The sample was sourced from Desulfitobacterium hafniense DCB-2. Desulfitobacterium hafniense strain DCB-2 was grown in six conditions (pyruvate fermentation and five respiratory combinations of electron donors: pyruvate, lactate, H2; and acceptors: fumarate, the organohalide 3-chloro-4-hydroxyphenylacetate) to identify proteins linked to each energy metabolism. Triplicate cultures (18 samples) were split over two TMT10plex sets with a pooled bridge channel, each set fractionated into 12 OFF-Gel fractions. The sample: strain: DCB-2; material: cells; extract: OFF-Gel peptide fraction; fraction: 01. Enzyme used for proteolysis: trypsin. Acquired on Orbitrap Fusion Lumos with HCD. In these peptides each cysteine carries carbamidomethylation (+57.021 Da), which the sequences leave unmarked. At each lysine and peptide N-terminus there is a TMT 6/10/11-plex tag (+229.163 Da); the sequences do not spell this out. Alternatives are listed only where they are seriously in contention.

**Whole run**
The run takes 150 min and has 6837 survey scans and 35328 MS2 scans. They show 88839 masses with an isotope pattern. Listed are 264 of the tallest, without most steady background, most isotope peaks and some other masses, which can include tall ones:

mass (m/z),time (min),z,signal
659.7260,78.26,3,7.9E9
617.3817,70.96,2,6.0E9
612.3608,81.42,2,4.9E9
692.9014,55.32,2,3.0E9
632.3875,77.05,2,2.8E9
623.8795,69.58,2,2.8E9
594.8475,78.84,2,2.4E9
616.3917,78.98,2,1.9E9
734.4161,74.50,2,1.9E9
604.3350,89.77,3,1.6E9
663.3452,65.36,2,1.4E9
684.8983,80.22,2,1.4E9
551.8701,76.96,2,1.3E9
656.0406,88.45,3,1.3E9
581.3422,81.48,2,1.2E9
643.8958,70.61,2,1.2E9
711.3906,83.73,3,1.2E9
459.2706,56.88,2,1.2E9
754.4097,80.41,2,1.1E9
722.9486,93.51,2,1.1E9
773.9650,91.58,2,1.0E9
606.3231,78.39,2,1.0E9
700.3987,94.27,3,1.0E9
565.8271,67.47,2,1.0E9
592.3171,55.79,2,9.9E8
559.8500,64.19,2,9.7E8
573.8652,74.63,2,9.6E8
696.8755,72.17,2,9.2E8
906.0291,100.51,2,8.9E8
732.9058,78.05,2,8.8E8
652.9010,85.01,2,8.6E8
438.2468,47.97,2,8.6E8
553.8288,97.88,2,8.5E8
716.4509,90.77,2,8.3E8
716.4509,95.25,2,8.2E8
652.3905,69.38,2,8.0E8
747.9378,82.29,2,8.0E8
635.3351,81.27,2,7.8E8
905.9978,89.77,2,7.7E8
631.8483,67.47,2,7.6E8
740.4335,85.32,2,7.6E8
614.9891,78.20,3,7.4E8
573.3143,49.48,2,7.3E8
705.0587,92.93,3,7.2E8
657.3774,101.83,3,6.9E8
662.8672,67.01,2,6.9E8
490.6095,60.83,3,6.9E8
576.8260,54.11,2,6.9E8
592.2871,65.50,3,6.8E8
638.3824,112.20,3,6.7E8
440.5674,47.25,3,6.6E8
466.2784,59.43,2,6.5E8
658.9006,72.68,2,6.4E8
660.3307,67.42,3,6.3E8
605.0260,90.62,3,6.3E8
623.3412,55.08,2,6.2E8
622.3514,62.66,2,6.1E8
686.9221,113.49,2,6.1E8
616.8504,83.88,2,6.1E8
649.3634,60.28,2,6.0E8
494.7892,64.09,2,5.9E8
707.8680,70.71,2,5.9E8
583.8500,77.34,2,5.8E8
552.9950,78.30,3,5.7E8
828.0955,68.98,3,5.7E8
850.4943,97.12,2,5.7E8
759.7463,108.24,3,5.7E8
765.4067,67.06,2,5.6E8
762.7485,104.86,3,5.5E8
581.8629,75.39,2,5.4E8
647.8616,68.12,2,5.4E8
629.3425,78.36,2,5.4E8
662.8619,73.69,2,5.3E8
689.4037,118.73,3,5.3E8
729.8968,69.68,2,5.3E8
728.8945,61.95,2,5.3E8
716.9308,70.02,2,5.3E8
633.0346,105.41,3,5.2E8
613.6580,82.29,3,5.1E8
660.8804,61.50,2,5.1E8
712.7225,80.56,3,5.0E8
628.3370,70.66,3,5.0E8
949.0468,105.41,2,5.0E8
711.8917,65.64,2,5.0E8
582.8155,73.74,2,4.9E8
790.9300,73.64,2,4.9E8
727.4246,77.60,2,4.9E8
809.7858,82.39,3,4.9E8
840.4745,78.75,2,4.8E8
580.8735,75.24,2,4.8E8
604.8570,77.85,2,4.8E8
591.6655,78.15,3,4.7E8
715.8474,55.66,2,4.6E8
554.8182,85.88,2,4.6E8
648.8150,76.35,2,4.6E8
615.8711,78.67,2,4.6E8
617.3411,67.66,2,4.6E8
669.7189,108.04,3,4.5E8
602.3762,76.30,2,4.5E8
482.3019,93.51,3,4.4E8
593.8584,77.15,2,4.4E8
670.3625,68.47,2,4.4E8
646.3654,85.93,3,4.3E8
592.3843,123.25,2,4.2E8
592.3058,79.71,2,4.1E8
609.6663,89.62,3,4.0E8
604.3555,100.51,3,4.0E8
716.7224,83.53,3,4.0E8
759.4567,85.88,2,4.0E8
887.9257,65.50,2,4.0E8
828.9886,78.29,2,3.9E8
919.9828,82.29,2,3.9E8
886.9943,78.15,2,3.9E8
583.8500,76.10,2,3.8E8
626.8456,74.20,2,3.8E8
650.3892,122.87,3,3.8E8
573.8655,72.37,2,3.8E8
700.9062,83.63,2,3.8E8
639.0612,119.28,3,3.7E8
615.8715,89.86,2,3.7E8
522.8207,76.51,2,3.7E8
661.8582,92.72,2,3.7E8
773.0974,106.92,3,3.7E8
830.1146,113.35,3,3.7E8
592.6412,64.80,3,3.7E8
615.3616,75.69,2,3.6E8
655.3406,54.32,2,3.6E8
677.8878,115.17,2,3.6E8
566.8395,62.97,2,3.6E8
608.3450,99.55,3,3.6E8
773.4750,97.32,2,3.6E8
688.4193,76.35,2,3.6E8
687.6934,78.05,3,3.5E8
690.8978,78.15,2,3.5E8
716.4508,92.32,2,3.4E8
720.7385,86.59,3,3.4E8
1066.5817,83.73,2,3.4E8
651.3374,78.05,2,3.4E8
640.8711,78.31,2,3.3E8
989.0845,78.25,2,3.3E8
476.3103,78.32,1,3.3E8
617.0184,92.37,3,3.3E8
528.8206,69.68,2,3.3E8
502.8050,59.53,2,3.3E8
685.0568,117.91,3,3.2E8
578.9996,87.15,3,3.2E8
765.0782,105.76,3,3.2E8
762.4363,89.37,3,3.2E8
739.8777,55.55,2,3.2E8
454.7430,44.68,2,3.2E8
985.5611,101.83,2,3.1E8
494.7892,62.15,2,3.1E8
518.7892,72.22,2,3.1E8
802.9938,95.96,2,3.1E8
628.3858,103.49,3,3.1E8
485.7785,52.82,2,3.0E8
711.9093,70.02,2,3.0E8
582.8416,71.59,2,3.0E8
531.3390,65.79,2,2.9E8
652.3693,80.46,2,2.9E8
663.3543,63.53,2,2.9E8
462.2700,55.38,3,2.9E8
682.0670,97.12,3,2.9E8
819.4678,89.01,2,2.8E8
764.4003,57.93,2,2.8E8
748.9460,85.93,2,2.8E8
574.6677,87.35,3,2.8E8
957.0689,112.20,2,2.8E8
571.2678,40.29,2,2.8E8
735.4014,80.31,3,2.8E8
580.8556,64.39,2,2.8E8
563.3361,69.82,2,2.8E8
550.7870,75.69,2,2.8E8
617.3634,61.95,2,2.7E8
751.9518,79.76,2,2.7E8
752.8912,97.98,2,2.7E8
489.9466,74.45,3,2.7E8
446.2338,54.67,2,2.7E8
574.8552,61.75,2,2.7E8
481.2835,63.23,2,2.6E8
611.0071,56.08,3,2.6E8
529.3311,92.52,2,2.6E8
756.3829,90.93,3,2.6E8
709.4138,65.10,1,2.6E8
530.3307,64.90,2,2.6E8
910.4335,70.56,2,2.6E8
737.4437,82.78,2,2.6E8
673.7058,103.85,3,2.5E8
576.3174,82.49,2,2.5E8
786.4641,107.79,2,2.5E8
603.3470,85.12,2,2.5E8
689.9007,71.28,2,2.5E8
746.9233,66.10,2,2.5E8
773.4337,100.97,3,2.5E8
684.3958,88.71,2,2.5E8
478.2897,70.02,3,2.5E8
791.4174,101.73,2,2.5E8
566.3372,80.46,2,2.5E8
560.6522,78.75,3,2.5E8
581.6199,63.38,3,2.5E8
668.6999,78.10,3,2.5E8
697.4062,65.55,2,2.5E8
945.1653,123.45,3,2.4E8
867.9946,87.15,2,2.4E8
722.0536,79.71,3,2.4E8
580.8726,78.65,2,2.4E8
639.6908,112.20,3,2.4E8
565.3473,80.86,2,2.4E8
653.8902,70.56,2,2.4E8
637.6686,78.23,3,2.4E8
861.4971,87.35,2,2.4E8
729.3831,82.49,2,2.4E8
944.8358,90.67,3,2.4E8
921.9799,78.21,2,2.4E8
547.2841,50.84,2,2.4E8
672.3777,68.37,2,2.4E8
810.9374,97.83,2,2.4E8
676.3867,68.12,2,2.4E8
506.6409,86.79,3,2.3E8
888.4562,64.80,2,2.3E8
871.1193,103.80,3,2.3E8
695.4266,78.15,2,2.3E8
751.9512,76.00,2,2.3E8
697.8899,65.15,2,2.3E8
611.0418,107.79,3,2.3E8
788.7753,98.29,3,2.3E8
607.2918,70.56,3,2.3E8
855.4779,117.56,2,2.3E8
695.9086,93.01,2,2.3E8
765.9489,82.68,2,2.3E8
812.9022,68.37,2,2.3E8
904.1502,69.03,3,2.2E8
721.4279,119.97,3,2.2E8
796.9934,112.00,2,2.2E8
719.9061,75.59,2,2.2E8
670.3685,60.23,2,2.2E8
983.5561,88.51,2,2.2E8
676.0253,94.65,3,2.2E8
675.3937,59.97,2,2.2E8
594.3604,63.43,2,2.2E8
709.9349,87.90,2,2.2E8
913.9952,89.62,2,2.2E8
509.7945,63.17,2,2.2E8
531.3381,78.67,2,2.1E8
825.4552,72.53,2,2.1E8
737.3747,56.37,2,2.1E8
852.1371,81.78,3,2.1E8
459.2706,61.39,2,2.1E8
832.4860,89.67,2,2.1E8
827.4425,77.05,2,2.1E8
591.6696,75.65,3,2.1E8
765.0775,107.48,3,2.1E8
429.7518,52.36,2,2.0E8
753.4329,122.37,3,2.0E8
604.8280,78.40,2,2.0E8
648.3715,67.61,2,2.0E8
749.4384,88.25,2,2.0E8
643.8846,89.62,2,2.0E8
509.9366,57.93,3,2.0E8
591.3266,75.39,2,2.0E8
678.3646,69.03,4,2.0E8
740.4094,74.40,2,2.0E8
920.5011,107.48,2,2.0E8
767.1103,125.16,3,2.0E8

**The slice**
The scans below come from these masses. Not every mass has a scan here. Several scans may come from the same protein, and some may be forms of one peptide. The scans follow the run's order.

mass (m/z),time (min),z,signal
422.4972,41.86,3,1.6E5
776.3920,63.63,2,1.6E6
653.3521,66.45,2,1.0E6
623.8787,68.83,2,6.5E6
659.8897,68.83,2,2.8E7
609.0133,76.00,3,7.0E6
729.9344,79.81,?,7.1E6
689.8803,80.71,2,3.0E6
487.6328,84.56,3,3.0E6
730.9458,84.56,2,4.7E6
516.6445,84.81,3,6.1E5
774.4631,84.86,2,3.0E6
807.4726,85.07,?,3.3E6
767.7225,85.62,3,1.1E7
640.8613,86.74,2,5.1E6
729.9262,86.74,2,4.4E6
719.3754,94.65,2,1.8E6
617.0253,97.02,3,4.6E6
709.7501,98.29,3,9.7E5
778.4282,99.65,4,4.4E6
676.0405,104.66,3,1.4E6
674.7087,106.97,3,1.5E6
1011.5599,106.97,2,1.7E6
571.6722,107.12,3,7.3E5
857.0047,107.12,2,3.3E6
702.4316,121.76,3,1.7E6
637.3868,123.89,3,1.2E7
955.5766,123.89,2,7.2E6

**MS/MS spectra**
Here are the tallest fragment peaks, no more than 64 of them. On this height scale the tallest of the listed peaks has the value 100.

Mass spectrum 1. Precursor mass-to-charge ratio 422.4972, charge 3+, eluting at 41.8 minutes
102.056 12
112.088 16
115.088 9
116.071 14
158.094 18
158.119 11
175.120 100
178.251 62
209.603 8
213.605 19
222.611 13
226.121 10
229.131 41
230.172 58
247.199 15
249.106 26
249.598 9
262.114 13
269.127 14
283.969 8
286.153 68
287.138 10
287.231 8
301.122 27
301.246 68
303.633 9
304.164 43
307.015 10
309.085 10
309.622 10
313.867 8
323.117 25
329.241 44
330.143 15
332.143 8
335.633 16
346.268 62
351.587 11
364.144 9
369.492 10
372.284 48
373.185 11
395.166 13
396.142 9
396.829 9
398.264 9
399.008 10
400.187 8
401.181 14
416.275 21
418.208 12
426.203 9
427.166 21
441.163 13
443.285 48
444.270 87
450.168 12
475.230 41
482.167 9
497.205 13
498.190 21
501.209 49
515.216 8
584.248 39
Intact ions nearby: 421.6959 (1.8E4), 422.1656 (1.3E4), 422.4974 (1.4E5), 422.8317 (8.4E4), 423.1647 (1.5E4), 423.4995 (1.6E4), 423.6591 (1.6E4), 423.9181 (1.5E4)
Hits: no confident match

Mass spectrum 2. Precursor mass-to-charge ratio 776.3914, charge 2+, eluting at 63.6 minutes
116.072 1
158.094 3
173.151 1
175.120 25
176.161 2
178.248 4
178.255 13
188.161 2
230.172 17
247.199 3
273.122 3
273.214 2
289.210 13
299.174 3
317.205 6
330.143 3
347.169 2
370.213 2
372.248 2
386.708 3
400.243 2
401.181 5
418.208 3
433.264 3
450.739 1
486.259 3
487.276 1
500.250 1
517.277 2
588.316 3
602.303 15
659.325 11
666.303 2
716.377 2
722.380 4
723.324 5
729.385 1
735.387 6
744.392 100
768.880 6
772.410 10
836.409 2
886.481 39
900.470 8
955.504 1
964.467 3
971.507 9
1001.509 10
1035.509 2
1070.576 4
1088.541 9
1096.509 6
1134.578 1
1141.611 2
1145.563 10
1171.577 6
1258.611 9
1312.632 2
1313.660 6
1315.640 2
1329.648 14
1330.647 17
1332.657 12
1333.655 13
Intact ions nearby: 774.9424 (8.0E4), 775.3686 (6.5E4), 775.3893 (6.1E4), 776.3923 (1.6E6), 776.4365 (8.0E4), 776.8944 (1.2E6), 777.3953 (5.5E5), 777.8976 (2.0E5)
Hits: {"SM(ox)SDGLQAVAGDR": 0.99}
Peak identities: 158.094 = y1-NH3+; 175.120 = y1+; 230.172 = cleaved tag; 273.122 = y2-NH3+; 289.210 = a1+; 299.174 = int. GLQ; 317.205 = b1+; 330.143 = y3-NH3+; 347.169 = y3+; 370.213 = int. GLQA; 400.243 = b2-CH4SO+; 401.181 = y4-NH3+; 418.208 = y4+; 487.276 = b3-CH4SO+; 500.250 = y5-NH3+; 517.277 = y5+; 588.316 = y6+; 602.303 = b4-CH4SO+; 659.325 = b5-CH4SO+; 666.303 = b4+; 716.377 = y7+; 723.324 = b5+; 744.392 = prec-CH4SO++; 772.410 = b6-CH4SO+; 836.409 = b6+; 886.481 = y9+; 900.470 = b7-CH4SO+; 964.467 = b7+; 971.507 = b8-CH4SO+; 1001.509 = y10+; 1035.509 = b8+; 1070.576 = b9-CH4SO+; 1088.541 = y11+; 1134.578 = b9+; 1141.611 = b10-CH4SO+; 1171.577 = y12-CH4SO+; 1313.660 = b12-CH4SO+

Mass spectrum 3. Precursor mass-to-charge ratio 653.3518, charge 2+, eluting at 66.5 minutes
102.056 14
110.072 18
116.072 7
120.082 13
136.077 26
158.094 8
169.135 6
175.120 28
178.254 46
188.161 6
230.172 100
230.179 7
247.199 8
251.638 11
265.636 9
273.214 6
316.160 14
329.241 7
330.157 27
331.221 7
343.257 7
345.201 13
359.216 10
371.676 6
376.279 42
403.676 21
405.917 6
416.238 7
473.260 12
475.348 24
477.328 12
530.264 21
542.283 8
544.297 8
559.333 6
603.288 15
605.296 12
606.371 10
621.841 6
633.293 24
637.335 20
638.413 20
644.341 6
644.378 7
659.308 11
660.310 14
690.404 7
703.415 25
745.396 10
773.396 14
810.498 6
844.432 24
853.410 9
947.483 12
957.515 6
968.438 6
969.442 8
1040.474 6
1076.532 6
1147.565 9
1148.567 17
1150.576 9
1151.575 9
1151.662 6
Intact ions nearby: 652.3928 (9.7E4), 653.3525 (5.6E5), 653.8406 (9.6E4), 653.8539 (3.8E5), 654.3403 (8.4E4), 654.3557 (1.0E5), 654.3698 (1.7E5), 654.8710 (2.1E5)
Hits: {"EEDGLALSSR": 0.99}
Peak identities: 102.056 = E immonium; 158.094 = y1-NH3+; 175.120 = y1+; 230.172 = cleaved tag; 331.221 = a1+; 359.216 = b1+; 603.288 = b3+; 644.341 = prec-H2O++; 660.310 = b4+; 703.415 = y7+; 745.396 = a5+; 773.396 = b5+; 844.432 = b6+; 947.483 = y9+; 957.515 = b7+

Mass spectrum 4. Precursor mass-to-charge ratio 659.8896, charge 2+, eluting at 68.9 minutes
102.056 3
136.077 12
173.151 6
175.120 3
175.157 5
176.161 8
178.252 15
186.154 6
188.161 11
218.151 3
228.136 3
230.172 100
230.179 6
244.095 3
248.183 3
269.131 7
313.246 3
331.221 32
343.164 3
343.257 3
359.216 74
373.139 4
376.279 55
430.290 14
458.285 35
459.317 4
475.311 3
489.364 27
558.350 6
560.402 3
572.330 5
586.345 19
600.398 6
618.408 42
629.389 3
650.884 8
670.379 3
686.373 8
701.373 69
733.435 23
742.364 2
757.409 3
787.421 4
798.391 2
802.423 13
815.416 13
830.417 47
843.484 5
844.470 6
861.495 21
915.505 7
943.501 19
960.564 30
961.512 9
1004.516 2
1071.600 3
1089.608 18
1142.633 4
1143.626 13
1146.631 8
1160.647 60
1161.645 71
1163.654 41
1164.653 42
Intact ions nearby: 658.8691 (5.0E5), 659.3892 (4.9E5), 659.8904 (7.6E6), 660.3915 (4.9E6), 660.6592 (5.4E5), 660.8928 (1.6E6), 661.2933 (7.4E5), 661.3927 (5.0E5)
Hits: {"EVQDELK": 0.99}
Peak identities: 102.056 = E immonium; 228.136 = int. VQ; 230.172 = cleaved tag; 244.095 = int. QD; 331.221 = a1+; 343.164 = int. VQD; 359.216 = b1+; 373.139 = int. QDE; 376.279 = y1+; 430.290 = a2+; 458.285 = b2+; 489.364 = y2+; 558.350 = a3+; 586.345 = b3+; 600.398 = y3-H2O+; 618.408 = y3+; 650.884 = prec-H2O++; 701.373 = b4+; 733.435 = y4+; 802.423 = a5+; 830.417 = b5+; 843.484 = y5-H2O+; 844.470 = y5-NH3+; 861.495 = y5+; 915.505 = a6+; 943.501 = b6+; 960.564 = y6+

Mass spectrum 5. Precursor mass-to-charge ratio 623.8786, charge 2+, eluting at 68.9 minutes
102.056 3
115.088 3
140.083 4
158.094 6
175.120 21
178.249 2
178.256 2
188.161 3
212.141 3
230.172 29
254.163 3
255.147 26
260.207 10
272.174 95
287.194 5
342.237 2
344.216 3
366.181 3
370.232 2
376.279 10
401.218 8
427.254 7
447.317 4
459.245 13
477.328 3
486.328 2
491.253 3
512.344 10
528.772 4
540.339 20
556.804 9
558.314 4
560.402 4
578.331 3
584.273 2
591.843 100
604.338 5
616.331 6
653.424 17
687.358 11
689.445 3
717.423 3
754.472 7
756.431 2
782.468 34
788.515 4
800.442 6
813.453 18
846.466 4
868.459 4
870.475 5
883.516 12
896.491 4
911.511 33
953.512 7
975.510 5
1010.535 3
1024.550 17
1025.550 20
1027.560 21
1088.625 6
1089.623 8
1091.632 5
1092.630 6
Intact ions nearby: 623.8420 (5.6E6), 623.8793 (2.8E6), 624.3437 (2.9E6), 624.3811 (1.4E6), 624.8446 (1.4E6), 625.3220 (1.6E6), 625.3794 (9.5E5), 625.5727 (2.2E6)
Hits: {"NDVELAK": 0.90}
Peak identities: 102.056 = E immonium; 230.172 = cleaved tag; 344.216 = b1+; 376.279 = y1+; 447.317 = y2+; 459.245 = b2+; 558.314 = b3+; 560.402 = y3+; 687.358 = b4+; 689.445 = y4+; 788.515 = y5+; 800.442 = b5+

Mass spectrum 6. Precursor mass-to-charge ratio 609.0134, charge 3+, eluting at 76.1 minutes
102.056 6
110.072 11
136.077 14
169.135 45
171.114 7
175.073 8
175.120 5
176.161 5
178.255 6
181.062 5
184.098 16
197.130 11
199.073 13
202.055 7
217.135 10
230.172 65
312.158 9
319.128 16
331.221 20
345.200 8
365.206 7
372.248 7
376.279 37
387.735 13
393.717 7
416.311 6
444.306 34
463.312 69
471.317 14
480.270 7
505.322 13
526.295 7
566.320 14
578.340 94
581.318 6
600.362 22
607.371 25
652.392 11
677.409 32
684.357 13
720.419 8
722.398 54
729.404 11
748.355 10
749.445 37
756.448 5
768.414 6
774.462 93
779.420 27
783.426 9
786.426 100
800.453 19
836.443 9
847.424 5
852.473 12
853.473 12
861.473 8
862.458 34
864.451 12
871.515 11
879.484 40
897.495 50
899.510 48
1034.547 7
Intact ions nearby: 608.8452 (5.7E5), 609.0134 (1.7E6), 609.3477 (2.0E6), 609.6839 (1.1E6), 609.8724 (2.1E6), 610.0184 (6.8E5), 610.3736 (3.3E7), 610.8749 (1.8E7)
Hits: unidentified

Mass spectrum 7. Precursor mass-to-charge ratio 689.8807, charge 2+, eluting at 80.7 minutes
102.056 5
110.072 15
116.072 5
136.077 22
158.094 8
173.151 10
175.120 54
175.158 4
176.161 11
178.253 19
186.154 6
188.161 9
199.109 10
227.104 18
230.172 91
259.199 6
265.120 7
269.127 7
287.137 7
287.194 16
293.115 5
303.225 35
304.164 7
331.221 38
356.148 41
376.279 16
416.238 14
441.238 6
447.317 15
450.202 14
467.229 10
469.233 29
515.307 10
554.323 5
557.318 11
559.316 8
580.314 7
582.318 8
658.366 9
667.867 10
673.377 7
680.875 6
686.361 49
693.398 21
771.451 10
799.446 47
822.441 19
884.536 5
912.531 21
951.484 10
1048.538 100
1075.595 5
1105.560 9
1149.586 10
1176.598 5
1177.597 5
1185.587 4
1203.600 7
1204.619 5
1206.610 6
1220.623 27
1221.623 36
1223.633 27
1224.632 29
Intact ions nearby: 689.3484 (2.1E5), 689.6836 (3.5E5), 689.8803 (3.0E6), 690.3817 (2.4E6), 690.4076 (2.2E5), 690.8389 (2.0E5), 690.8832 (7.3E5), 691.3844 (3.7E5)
Hits: {"TPEELIYER": 0.99}
Peak identities: 102.056 = E immonium; 136.077 = Y immonium; 158.094 = y1-NH3+; 175.120 = y1+; 199.109 = int. PE-CO; 227.104 = int. PE; 230.172 = cleaved tag; 265.120 = int. YE-CO; 287.137 = y2-NH3+; 293.115 = int. YE; 303.225 = a1+; 304.164 = y2+; 331.221 = b1+; 356.148 = int. PEE; 450.202 = y3-NH3+; 467.229 = y3+; 469.233 = int. PEEL; 557.318 = b3+; 580.314 = y4+; 582.318 = int. PEELI; 658.366 = a4+; 680.875 = prec-H2O++; 686.361 = b4+; 693.398 = y5+; 771.451 = a5+; 799.446 = b5+; 822.441 = y6+; 884.536 = a6+; 912.531 = b6+; 951.484 = y7+; 1048.538 = y8+; 1075.595 = b7+

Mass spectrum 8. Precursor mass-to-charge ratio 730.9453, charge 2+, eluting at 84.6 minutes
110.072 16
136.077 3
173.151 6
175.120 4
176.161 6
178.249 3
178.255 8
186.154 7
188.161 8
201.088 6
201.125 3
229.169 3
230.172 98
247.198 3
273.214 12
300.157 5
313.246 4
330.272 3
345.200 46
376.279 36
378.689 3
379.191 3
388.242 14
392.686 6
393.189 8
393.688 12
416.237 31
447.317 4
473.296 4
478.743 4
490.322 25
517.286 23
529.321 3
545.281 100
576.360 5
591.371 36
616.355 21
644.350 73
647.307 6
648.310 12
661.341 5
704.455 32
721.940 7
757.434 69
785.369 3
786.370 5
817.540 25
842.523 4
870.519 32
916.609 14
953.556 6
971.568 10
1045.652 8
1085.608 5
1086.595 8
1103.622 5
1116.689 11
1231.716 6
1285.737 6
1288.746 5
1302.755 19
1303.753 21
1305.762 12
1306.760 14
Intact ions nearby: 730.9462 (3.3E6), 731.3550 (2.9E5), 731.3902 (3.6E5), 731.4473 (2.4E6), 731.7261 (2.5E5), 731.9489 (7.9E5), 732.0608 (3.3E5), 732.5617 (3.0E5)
Hits: {"DAEVLLTNK": 0.99}
Peak identities: 201.088 = int. AE; 230.172 = cleaved tag; 300.157 = int. AEV; 345.200 = b1+; 376.279 = y1+; 388.242 = a2+; 416.237 = b2+; 473.296 = y2-NH3+; 490.322 = y2+; 517.286 = a3+; 545.281 = b3+; 591.371 = y3+; 616.355 = a4+; 644.350 = b4+; 704.455 = y4+; 721.940 = prec-H2O++; 757.434 = b5+; 817.540 = y5+; 842.523 = a6+; 870.519 = b6+; 916.609 = y6+; 953.556 = b7-H2O+; 971.568 = b7+; 1045.652 = y7+; 1085.608 = b8+; 1116.689 = y8+

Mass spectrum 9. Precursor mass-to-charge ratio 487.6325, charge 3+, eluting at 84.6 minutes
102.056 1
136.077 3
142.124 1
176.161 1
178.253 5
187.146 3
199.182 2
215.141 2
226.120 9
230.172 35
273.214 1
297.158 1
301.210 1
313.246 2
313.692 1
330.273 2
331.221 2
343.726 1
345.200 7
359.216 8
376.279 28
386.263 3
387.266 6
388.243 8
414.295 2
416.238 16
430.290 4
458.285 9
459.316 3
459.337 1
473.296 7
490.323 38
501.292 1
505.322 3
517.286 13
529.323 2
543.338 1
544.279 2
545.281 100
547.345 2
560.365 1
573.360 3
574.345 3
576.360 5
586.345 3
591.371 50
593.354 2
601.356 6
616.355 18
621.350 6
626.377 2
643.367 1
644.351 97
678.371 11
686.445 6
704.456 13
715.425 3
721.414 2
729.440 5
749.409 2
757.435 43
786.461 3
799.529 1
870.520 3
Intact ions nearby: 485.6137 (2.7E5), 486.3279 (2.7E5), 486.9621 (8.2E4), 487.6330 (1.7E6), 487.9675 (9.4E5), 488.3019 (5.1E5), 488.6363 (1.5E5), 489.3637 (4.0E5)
The same neutral mass as scan 8, in a different charge state and at about the same time. Recurring here: scan 8's b3+, b4+, b5+, b6+, y1+, y2+, y3+ and y4+.
Hits: {"DAEVLLTNK": 0.99}
Peak identities: 102.056 = E immonium; 187.146 = int. LT-CO; 215.141 = int. LT; 230.172 = cleaved tag; 343.726 = y4-H2O++; 345.200 = b1+; 376.279 = y1+; 388.243 = a2+; 416.238 = b2+; 473.296 = y2-NH3+; 490.323 = y2+; 517.286 = a3+; 545.281 = b3+; 573.360 = y3-H2O+; 574.345 = y3-NH3+; 591.371 = y3+; 616.355 = a4+; 644.351 = b4+; 686.445 = y4-H2O+; 704.456 = y4+; 729.440 = a5+; 757.435 = b5+; 799.529 = y5-H2O+; 870.520 = b6+

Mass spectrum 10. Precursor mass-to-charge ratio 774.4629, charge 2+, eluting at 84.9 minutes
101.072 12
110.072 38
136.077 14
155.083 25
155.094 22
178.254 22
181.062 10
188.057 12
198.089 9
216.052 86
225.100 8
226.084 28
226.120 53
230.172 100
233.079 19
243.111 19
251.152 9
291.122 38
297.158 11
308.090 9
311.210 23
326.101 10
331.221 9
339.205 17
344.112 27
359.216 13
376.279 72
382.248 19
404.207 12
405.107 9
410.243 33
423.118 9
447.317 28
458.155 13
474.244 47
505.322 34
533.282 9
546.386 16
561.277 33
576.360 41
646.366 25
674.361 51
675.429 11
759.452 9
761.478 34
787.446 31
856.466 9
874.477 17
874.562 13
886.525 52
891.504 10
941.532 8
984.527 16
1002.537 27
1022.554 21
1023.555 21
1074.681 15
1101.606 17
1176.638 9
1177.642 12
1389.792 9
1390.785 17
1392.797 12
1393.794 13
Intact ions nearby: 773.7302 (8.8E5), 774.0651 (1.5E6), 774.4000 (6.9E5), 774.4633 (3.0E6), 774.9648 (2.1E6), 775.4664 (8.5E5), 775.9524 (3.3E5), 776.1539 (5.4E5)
Hits: {"EDSLISQVAK": 0.99}
Peak identities: 101.072 = Q immonium; 230.172 = cleaved tag; 331.221 = a1+; 359.216 = b1+; 376.279 = y1+; 447.317 = y2+; 474.244 = b2+; 533.282 = a3+; 546.386 = y3+; 561.277 = b3+; 646.366 = a4+; 674.361 = b4+; 759.452 = a5+; 761.478 = y5+; 787.446 = b5+; 856.466 = b6-H2O+; 874.477 = b6+; 874.562 = y6+; 984.527 = b7-H2O+; 1002.537 = b7+; 1074.681 = y8+; 1101.606 = b8+

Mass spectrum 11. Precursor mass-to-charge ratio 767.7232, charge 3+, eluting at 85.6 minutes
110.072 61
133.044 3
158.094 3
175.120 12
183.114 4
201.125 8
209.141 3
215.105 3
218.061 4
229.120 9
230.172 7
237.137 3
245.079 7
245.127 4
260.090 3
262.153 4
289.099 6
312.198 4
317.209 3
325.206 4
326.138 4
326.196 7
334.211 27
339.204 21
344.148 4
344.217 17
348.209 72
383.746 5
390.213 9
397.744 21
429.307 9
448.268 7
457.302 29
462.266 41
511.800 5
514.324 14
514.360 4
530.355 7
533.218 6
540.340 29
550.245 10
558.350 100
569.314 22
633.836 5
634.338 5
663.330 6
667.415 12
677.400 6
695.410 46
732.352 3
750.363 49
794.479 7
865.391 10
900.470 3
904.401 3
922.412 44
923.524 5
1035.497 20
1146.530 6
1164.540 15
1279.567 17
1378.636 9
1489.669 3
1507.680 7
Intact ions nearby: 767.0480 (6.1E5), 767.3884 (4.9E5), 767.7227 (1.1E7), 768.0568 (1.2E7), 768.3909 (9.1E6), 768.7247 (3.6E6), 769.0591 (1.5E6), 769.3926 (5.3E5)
Hits: {"NLTHVEVDELGDSLCGASR": 0.99}
Peak identities: 110.072 = H immonium; 133.044 = C(cam) immonium; 158.094 = y1-NH3+; 175.120 = y1+; 183.114 = int. SL-H2O; 201.125 = int. SL; 209.141 = int. HV-CO; 215.105 = int. VD; 218.061 = int. CG; 229.120 = int. VE; 230.172 = cleaved tag; 237.137 = int. HV; 245.079 = int. DE; 245.127 = y2-NH3+; 260.090 = int. GDS; 262.153 = y2+; 289.099 = int. CGA; 326.138 = int. EVD-H2O; 339.204 = b4-H2O++; 344.148 = int. EVD; 344.217 = b1+; 348.209 = b4++; 390.213 = y4+; 397.744 = b5++; 429.307 = a2+; 457.302 = b2+; 462.266 = b6++; 511.800 = b7++; 530.355 = a3+; 533.218 = y5-NH3+; 540.340 = b3-H2O+; 550.245 = y5+; 558.350 = b3+; 569.314 = b8++; 633.836 = b9++; 634.338 = b9++ isotope; 663.330 = y6+; 667.415 = a4+; 677.400 = b4-H2O+; 695.410 = b4+; 732.352 = y7-H2O+; 750.363 = y7+; 794.479 = b5+; 865.391 = y8+; 904.401 = y9-H2O+; 922.412 = y9+; 923.524 = b6+; 1035.497 = y10+; 1146.530 = y11-H2O+; 1164.540 = y11+; 1279.567 = y12+; 1378.636 = y13+; 1489.669 = y14-H2O+; 1507.680 = y14+

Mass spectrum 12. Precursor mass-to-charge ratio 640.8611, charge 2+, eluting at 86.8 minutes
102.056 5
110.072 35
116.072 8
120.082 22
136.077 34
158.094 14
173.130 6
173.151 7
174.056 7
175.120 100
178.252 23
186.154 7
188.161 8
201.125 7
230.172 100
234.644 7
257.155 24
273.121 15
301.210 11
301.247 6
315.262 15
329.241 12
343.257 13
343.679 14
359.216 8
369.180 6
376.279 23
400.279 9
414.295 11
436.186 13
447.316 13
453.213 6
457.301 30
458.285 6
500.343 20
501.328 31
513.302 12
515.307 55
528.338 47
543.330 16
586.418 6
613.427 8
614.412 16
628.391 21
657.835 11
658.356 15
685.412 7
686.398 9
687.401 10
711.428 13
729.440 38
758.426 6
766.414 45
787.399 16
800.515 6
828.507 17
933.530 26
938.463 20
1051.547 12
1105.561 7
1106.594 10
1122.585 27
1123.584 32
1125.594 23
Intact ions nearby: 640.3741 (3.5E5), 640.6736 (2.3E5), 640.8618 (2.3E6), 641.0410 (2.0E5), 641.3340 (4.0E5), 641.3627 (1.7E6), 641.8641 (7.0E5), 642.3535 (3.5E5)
Hits: {"LGDLTVYDR": 0.99}
Peak identities: 136.077 = Y immonium; 158.094 = y1-NH3+; 175.120 = y1+; 230.172 = cleaved tag; 273.121 = y2-NH3+; 315.262 = a1+; 343.257 = b1+; 400.279 = b2+; 436.186 = y3-NH3+; 453.213 = y3+; 515.307 = b3+; 628.391 = b4+; 711.428 = b5-H2O+; 729.440 = b5+; 766.414 = y6+; 800.515 = a6+; 828.507 = b6+; 938.463 = y8+; 1106.594 = b8+

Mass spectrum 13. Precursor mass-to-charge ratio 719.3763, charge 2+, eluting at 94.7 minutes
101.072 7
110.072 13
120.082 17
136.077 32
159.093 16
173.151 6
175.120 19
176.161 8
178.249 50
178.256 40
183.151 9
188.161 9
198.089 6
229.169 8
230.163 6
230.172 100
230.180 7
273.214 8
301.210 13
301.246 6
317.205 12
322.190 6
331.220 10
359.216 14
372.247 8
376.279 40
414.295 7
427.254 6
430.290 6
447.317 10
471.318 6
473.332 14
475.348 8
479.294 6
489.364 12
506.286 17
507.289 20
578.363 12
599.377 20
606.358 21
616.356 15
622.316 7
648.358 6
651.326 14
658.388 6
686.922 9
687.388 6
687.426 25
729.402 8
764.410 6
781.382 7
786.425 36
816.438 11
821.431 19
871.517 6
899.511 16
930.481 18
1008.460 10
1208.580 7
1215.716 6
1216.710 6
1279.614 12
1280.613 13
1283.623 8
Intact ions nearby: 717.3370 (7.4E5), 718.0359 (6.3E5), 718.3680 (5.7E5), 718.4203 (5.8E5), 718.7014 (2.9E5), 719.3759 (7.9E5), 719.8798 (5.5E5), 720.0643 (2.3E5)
Hits: {"SLGEAENWFR": 0.99}
Peak identities: 120.082 = F immonium; 159.093 = W immonium; 175.120 = y1+; 230.172 = cleaved tag; 317.205 = b1+; 322.190 = y2+; 430.290 = b2+; 616.356 = b4+; 622.316 = y4+; 687.388 = b5+; 816.438 = b6+; 930.481 = b7+; 1008.460 = y8+

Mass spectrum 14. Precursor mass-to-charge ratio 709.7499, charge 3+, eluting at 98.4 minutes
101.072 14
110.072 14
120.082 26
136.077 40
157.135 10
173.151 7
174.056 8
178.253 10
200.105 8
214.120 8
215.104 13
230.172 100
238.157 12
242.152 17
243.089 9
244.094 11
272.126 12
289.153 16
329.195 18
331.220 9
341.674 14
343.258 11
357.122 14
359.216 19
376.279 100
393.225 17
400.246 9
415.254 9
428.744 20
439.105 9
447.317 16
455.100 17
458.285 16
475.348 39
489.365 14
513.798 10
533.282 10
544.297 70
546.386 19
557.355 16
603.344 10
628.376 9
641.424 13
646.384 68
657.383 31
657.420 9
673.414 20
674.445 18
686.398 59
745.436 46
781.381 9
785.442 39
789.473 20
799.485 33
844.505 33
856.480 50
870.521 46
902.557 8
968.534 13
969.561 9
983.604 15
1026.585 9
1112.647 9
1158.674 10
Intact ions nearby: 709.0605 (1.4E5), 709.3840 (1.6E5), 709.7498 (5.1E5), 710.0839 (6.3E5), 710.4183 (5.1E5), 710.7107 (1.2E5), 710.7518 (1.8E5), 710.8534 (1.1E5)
Hits: {"GGAELQAIGAGALN(deam)QAVK": 0.98}
Peak identities: 101.072 = Q immonium; 200.105 = int. AGA; 230.172 = cleaved tag; 242.152 = int. AIG; 376.279 = y1+; 415.254 = b3+; 475.348 = y2+; 544.297 = b4+; 546.386 = y3+; 657.383 = b5+; 657.420 = y4-NH3+; 674.445 = y4+; 785.442 = b6+; 789.473 = y5+; 856.480 = b7+; 902.557 = y6+; 969.561 = b8+; 1026.585 = b9+; 1158.674 = y10+

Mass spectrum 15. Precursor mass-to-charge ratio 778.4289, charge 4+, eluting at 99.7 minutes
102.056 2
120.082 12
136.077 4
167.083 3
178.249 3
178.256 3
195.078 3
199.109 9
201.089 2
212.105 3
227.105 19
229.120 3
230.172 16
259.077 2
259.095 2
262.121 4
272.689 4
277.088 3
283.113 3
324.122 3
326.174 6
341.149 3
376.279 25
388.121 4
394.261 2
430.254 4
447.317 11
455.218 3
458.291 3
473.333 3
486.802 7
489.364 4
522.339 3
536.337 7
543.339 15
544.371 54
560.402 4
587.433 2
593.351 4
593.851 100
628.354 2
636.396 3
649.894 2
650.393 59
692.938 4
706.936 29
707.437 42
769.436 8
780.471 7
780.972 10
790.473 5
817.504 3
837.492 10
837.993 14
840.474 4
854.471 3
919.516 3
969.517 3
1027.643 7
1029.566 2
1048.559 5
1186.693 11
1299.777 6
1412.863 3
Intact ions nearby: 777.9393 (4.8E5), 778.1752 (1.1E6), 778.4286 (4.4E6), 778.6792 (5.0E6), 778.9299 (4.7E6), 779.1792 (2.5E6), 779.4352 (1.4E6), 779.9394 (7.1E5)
Hits: {"KAEGAGVDLIFNPEVEEM(ox)YPAK": 0.99}
Peak identities: 102.056 = E immonium; 120.082 = F immonium; 136.077 = Y immonium; 199.109 = int. PE-CO; 201.089 = int. AE; 212.105 = int. NP; 227.105 = int. PE; 229.120 = int. DL; 230.172 = cleaved tag; 259.077 = int. EM(ox)-H2O; 259.095 = int. EE; 262.121 = int. FN; 272.689 = y3++; 277.088 = int. EM(ox); 326.174 = int. PEV; 341.149 = int. NPE; 376.279 = y1+; 394.261 = b3++; 447.317 = y2+; 455.218 = int. PEVE; 458.291 = b5++; 486.802 = b6++; 536.337 = b7++; 544.371 = y3+; 587.433 = b1+; 593.851 = b8++; 650.393 = b9++; 706.936 = b10++; 707.437 = y4+; 780.471 = b11++; 780.972 = b11++ isotope; 790.473 = y5-CH4SO+; 837.492 = b12++; 837.993 = b12++ isotope; 854.471 = y5+; 919.516 = y6-CH4SO+; 1048.559 = y7-CH4SO+; 1186.693 = b8+; 1299.777 = b9+; 1412.863 = b10+

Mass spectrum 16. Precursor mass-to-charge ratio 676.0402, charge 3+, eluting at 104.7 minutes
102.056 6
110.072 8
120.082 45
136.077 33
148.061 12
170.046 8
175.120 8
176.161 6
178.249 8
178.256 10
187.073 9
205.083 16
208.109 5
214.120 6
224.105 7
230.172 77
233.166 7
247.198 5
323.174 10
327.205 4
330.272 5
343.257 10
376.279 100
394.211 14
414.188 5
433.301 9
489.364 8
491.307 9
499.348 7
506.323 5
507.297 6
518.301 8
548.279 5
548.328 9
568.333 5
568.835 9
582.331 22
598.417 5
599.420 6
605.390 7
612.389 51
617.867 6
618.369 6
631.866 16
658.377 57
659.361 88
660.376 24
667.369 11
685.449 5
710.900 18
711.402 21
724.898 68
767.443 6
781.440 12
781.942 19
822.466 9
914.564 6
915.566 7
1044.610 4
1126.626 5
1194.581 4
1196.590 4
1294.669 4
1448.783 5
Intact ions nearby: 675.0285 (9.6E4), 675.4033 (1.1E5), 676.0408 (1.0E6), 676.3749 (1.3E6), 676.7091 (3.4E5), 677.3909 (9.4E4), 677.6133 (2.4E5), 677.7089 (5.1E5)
Hits: {"W(kyn)KEEQVGELFIGE": 0.85}
Peak identities: 102.056 = E immonium; 120.082 = F immonium; 148.061 = y1+; 187.073 = y2-H2O+; 205.083 = y2+; 230.172 = cleaved tag; 518.301 = b4++; 582.331 = b5++; 631.866 = b6++; 660.376 = b7++; 724.898 = b8++; 781.440 = b9++; 781.942 = b9++ isotope; 1448.783 = b8+

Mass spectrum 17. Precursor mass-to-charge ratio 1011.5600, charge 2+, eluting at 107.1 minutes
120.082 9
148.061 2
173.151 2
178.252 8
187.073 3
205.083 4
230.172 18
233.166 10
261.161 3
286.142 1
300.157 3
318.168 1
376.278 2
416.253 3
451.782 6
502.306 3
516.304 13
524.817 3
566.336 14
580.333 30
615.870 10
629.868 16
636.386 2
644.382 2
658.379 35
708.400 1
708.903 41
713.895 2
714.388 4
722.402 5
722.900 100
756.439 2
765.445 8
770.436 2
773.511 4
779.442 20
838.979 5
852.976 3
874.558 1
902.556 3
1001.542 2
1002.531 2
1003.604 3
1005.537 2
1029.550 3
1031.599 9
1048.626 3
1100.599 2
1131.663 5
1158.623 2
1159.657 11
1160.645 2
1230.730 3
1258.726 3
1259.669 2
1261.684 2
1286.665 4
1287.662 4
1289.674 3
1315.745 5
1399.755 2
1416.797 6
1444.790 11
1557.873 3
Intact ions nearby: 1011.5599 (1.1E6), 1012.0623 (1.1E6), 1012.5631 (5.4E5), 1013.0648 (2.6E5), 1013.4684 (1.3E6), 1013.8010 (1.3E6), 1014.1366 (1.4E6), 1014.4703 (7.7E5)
Against scan 16, this peptide measures about 3.99 Da lighter. Shared peaks include scan 16's y1+ and y2+. Moved by the same mass, divided by the ion's charge: that scan's b6++ to 629.868, b7++ to 658.379, b8+ to 1444.790, b8++ to 722.900, b9++ to 779.442.
Hits: {"WKEEQVGELFIGE": 0.99}
Peak identities: 120.082 = F immonium; 148.061 = y1+; 187.073 = y2-H2O+; 205.083 = y2+; 230.172 = cleaved tag; 233.166 = int. LF-CO; 261.161 = int. LF; 286.142 = int. VGE; 300.157 = y3-H2O+; 318.168 = y3+; 416.253 = b1+; 629.868 = b6++; 658.379 = b7++; 713.895 = b8-H2O++; 714.388 = b8-NH3++; 722.900 = b8++; 770.436 = b9-H2O++; 773.511 = b2+; 779.442 = b9++; 852.976 = b10++; 874.558 = a3+; 902.556 = b3+; 1003.604 = a4+; 1031.599 = b4+; 1131.663 = a5+; 1159.657 = b5+; 1230.730 = a6+; 1258.726 = b6+; 1315.745 = b7+; 1416.797 = a8+; 1444.790 = b8+; 1557.873 = b9+

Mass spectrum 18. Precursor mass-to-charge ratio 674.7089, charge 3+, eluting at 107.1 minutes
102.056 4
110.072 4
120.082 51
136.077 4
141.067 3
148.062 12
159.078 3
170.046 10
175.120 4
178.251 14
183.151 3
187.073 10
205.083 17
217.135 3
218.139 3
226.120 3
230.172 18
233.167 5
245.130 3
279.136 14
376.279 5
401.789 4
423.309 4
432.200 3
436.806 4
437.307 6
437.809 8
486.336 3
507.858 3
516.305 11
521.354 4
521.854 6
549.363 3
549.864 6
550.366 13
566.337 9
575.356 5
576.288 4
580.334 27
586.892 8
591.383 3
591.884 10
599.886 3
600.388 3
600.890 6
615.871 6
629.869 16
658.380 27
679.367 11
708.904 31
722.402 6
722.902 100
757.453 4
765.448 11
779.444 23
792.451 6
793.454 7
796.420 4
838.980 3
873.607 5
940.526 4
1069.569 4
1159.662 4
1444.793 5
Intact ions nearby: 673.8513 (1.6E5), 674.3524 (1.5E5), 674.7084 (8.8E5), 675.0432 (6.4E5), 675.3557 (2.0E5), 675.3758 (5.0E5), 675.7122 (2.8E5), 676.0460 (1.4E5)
The same neutral mass as scan 17, in a different charge state and at about the same time. Shared peaks include scan 17's b5+, b6++, b7++, b8+, b8++, b9++, y1+ and y2+.
Hits: {"WKEEQVGELFIGE": 0.99}
Peak identities: 102.056 = E immonium; 120.082 = F immonium; 148.062 = y1+; 187.073 = y2-H2O+; 205.083 = y2+; 230.172 = cleaved tag; 516.305 = b4++; 580.334 = b5++; 629.869 = b6++; 658.380 = b7++; 722.902 = b8++; 779.444 = b9++; 1159.662 = b5+; 1444.793 = b8+

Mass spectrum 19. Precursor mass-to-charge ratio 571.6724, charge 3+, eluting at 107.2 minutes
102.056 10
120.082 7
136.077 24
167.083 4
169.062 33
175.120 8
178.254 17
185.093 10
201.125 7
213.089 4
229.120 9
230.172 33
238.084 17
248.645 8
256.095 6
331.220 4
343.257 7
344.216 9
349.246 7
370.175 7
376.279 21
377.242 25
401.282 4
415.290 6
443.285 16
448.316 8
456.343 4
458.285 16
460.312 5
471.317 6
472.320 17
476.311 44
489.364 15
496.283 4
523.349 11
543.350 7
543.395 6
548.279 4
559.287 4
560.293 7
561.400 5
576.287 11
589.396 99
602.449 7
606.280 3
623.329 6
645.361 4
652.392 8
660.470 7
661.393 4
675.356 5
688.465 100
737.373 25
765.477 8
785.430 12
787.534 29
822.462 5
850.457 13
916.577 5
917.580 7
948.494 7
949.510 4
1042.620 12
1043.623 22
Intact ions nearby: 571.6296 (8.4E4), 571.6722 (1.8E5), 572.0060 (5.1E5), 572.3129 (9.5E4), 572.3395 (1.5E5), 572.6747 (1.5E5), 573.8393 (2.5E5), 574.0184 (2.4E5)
Hits: {"LDPTEYYLLK": 0.90}
Peak identities: 102.056 = E immonium; 136.077 = Y immonium; 230.172 = cleaved tag; 343.257 = b1+; 376.279 = y1+; 458.285 = b2+; 489.364 = y2+; 602.449 = y3+; 785.430 = b5+; 948.494 = b6+

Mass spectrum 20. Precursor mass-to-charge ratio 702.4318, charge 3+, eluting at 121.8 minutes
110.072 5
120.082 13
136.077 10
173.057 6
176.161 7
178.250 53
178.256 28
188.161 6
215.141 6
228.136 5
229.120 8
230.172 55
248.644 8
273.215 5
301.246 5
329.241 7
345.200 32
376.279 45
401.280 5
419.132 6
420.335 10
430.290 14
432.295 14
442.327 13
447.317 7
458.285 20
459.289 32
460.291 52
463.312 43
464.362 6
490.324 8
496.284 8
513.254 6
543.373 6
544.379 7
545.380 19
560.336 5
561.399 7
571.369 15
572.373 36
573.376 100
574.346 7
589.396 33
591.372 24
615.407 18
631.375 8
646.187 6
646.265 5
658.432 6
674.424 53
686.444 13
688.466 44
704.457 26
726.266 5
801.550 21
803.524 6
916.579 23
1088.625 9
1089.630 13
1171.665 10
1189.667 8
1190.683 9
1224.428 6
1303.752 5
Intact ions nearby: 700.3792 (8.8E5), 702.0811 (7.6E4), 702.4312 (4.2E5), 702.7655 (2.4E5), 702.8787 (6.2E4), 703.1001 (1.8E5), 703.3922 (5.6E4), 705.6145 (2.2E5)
Hits: {"VLFVIDGDTLVLQSK": 0.99}
Peak identities: 120.082 = F immonium; 230.172 = cleaved tag; 301.246 = a1+; 329.241 = b1+; 376.279 = y1+; 442.327 = b2+; 463.312 = y2+; 561.399 = a3+; 574.346 = y3-NH3+; 589.396 = b3+; 591.372 = y3+; 686.444 = y4-H2O+; 688.466 = b4+; 704.457 = y4+; 801.550 = b5+; 803.524 = y5+; 916.579 = b6+; 1088.625 = b8+; 1171.665 = b9-H2O+; 1189.667 = b9+

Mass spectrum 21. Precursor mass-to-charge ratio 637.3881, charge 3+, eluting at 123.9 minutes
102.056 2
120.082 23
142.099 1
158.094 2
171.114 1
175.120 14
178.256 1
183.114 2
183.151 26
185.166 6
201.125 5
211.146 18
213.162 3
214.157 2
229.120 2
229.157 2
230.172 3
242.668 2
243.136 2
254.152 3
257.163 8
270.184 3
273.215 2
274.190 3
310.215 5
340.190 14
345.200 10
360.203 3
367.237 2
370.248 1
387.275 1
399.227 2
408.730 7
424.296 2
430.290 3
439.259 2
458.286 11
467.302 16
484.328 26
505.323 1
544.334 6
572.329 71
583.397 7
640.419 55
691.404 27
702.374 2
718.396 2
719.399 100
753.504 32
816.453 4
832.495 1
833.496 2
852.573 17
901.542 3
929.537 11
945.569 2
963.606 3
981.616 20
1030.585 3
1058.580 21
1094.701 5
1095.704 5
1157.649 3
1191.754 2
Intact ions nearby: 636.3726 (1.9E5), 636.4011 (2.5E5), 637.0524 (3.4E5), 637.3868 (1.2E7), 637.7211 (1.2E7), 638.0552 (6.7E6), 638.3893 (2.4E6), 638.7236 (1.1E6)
Hits: {"DLNFPIEVIGVPIVR": 0.99}
Peak identities: 102.056 = E immonium; 120.082 = F immonium; 158.094 = y1-NH3+; 171.114 = int. IG; 175.120 = y1+; 183.151 = int. PI-CO; 185.166 = int. VI-CO; 201.125 = int. EV-CO; 211.146 = int. PI; 213.162 = int. VI; 229.120 = int. EV; 230.172 = cleaved tag; 242.668 = y4++; 243.136 = int. IE; 254.152 = int. GVP; 257.163 = y2-NH3+; 270.184 = int. VIG; 274.190 = y2+; 310.215 = int. VPI; 340.190 = int. PIE; 345.200 = b1+; 367.237 = int. IGVP; 370.248 = y3-NH3+; 387.275 = y3+; 399.227 = int. EVIG; 430.290 = a2+; 439.259 = int. PIEV; 458.286 = b2+; 467.302 = y4-NH3+; 484.328 = y4+; 544.334 = a3+; 572.329 = b3+; 583.397 = y5+; 640.419 = y6+; 691.404 = a4+; 702.374 = b4-NH3+; 719.399 = b4+; 753.504 = y7+; 816.453 = b5+; 852.573 = y8+; 901.542 = a6+; 929.537 = b6+; 963.606 = y9-H2O+; 981.616 = y9+; 1030.585 = a7+; 1058.580 = b7+; 1094.701 = y10+; 1095.704 = y10+ isotope; 1157.649 = b8+; 1191.754 = y11+

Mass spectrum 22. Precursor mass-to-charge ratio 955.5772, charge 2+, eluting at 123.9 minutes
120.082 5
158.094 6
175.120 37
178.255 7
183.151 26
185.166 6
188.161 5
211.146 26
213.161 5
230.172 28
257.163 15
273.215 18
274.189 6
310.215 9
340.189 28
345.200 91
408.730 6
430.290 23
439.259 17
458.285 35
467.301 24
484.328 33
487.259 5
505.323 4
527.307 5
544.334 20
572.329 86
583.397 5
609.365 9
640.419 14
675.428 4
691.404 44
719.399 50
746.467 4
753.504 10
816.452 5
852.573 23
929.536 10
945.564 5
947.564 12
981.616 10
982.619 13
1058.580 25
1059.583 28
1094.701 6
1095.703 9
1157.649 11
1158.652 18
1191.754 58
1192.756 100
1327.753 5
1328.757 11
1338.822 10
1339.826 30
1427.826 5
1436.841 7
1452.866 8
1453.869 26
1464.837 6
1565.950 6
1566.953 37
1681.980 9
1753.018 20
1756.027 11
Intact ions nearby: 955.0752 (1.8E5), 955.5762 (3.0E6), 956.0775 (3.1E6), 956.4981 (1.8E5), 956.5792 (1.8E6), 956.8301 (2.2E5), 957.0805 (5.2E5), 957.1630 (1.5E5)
Same neutral mass as scan 21, at another charge and at about the same time. The peaks in common include that scan's y4+, y5+, y6+, y7+, y8+, y9+, y10+ and y11+.
Hits: {"DLNFPIEVIGVPIVR": 0.99}
Peak identities: 120.082 = F immonium; 158.094 = y1-NH3+; 175.120 = y1+; 183.151 = int. PI-CO; 185.166 = int. VI-CO; 211.146 = int. PI; 213.161 = int. VI; 230.172 = cleaved tag; 257.163 = y2-NH3+; 274.189 = y2+; 310.215 = int. VPI; 340.189 = int. PIE; 345.200 = b1+; 430.290 = a2+; 439.259 = int. PIEV; 458.285 = b2+; 467.301 = y4-NH3+; 484.328 = y4+; 487.259 = int. FPIE; 544.334 = a3+; 572.329 = b3+; 583.397 = y5+; 609.365 = int. PIEVIG; 640.419 = y6+; 691.404 = a4+; 719.399 = b4+; 753.504 = y7+; 816.452 = b5+; 852.573 = y8+; 929.536 = b6+; 981.616 = y9+; 1058.580 = b7+; 1059.583 = b7+ isotope; 1094.701 = y10+; 1157.649 = b8+; 1191.754 = y11+; 1327.753 = b10+; 1338.822 = y12+; 1452.866 = y13+; 1565.950 = y14+

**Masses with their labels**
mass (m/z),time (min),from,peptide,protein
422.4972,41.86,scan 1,not assigned,-
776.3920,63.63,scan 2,SM(ox)SDGLQAVAGDR,Na/Pi-cotransporter II-related protein (B8FZF8)
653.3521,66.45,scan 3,EEDGLALSSR,panC
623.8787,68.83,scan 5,NDVELAK,Na/Pi-cotransporter II-related protein (B8FZF8)
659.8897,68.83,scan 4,EVQDELK,Fumarylacetoacetate (FAA) hydrolase (B8FRA4)
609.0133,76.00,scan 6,not assigned,-
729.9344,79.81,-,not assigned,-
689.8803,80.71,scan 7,TPEELIYER,D-isomer specific 2-hydroxyacid dehydrogenase NAD-binding (B8FRX8)
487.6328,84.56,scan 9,DAEVLLTNK,D-isomer specific 2-hydroxyacid dehydrogenase NAD-binding (B8FRX8)
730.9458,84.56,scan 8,DAEVLLTNK,D-isomer specific 2-hydroxyacid dehydrogenase NAD-binding (B8FRX8)
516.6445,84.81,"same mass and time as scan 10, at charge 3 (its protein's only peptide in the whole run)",EDSLISQVAK,Na+/solute symporter (B8FP52) (rests on one peptide)
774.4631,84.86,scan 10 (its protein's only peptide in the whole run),EDSLISQVAK,Na+/solute symporter (B8FP52) (rests on one peptide)
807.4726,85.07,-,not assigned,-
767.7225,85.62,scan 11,NLTHVEVDELGDSLCGASR,panC
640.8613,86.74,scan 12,LGDLTVYDR,D-isomer specific 2-hydroxyacid dehydrogenase NAD-binding (B8FRX8)
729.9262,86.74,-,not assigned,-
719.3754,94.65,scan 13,SLGEAENWFR,panC
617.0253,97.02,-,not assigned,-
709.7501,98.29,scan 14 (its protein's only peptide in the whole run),GGAELQAIGAGALN(deam)QAVK,Stage V sporulation protein S (B8G063) (rests on one peptide)
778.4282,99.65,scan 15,KAEGAGVDLIFNPEVEEM(ox)YPAK,panC
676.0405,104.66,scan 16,W(kyn)KEEQVGELFIGE,Fumarylacetoacetate (FAA) hydrolase (B8FRA4)
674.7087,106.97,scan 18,WKEEQVGELFIGE,Fumarylacetoacetate (FAA) hydrolase (B8FRA4)
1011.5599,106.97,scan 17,WKEEQVGELFIGE,Fumarylacetoacetate (FAA) hydrolase (B8FRA4)
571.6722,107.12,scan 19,LDPTEYYLLK,Uncharacterized protein (B8G087)
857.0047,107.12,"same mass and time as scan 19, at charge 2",LDPTEYYLLK,Uncharacterized protein (B8G087)
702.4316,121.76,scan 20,VLFVIDGDTLVLQSK,Uncharacterized protein (B8G087)
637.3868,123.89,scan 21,DLNFPIEVIGVPIVR,panC
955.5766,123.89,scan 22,DLNFPIEVIGVPIVR,panC

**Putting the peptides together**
- Scans 2 and 5: 2 peptides of Na/Pi-cotransporter II-related protein (Dhaf_0173, B8FZF8). These scans cover residues 23-35 and 486-492 of its 559 residues.
- Scans 3, 11, 13, 15, 21 and 22: 5 peptides of Pantothenate synthetase (panC, B8FZE0). These scans cover residues 81-121, 163-187 and 205-214 of its 282 residues.
- Scans 4, 16, 17 and 18: 2 peptides of Fumarylacetoacetate (FAA) hydrolase (Dhaf_1979, B8FRA4). These scans cover residues 91-97 and 193-205 of its 205 residues.
- Scans 7, 8, 9 and 12: 3 peptides of D-isomer specific 2-hydroxyacid dehydrogenase NAD-binding (Dhaf_2079, B8FRX8). These scans cover residues 24-41 and 44-52 of its 319 residues.
- Scans 19 and 20: 2 peptides of Uncharacterized protein (Dhaf_3125, B8G087). These scans cover residues 113-137 of its 197 residues.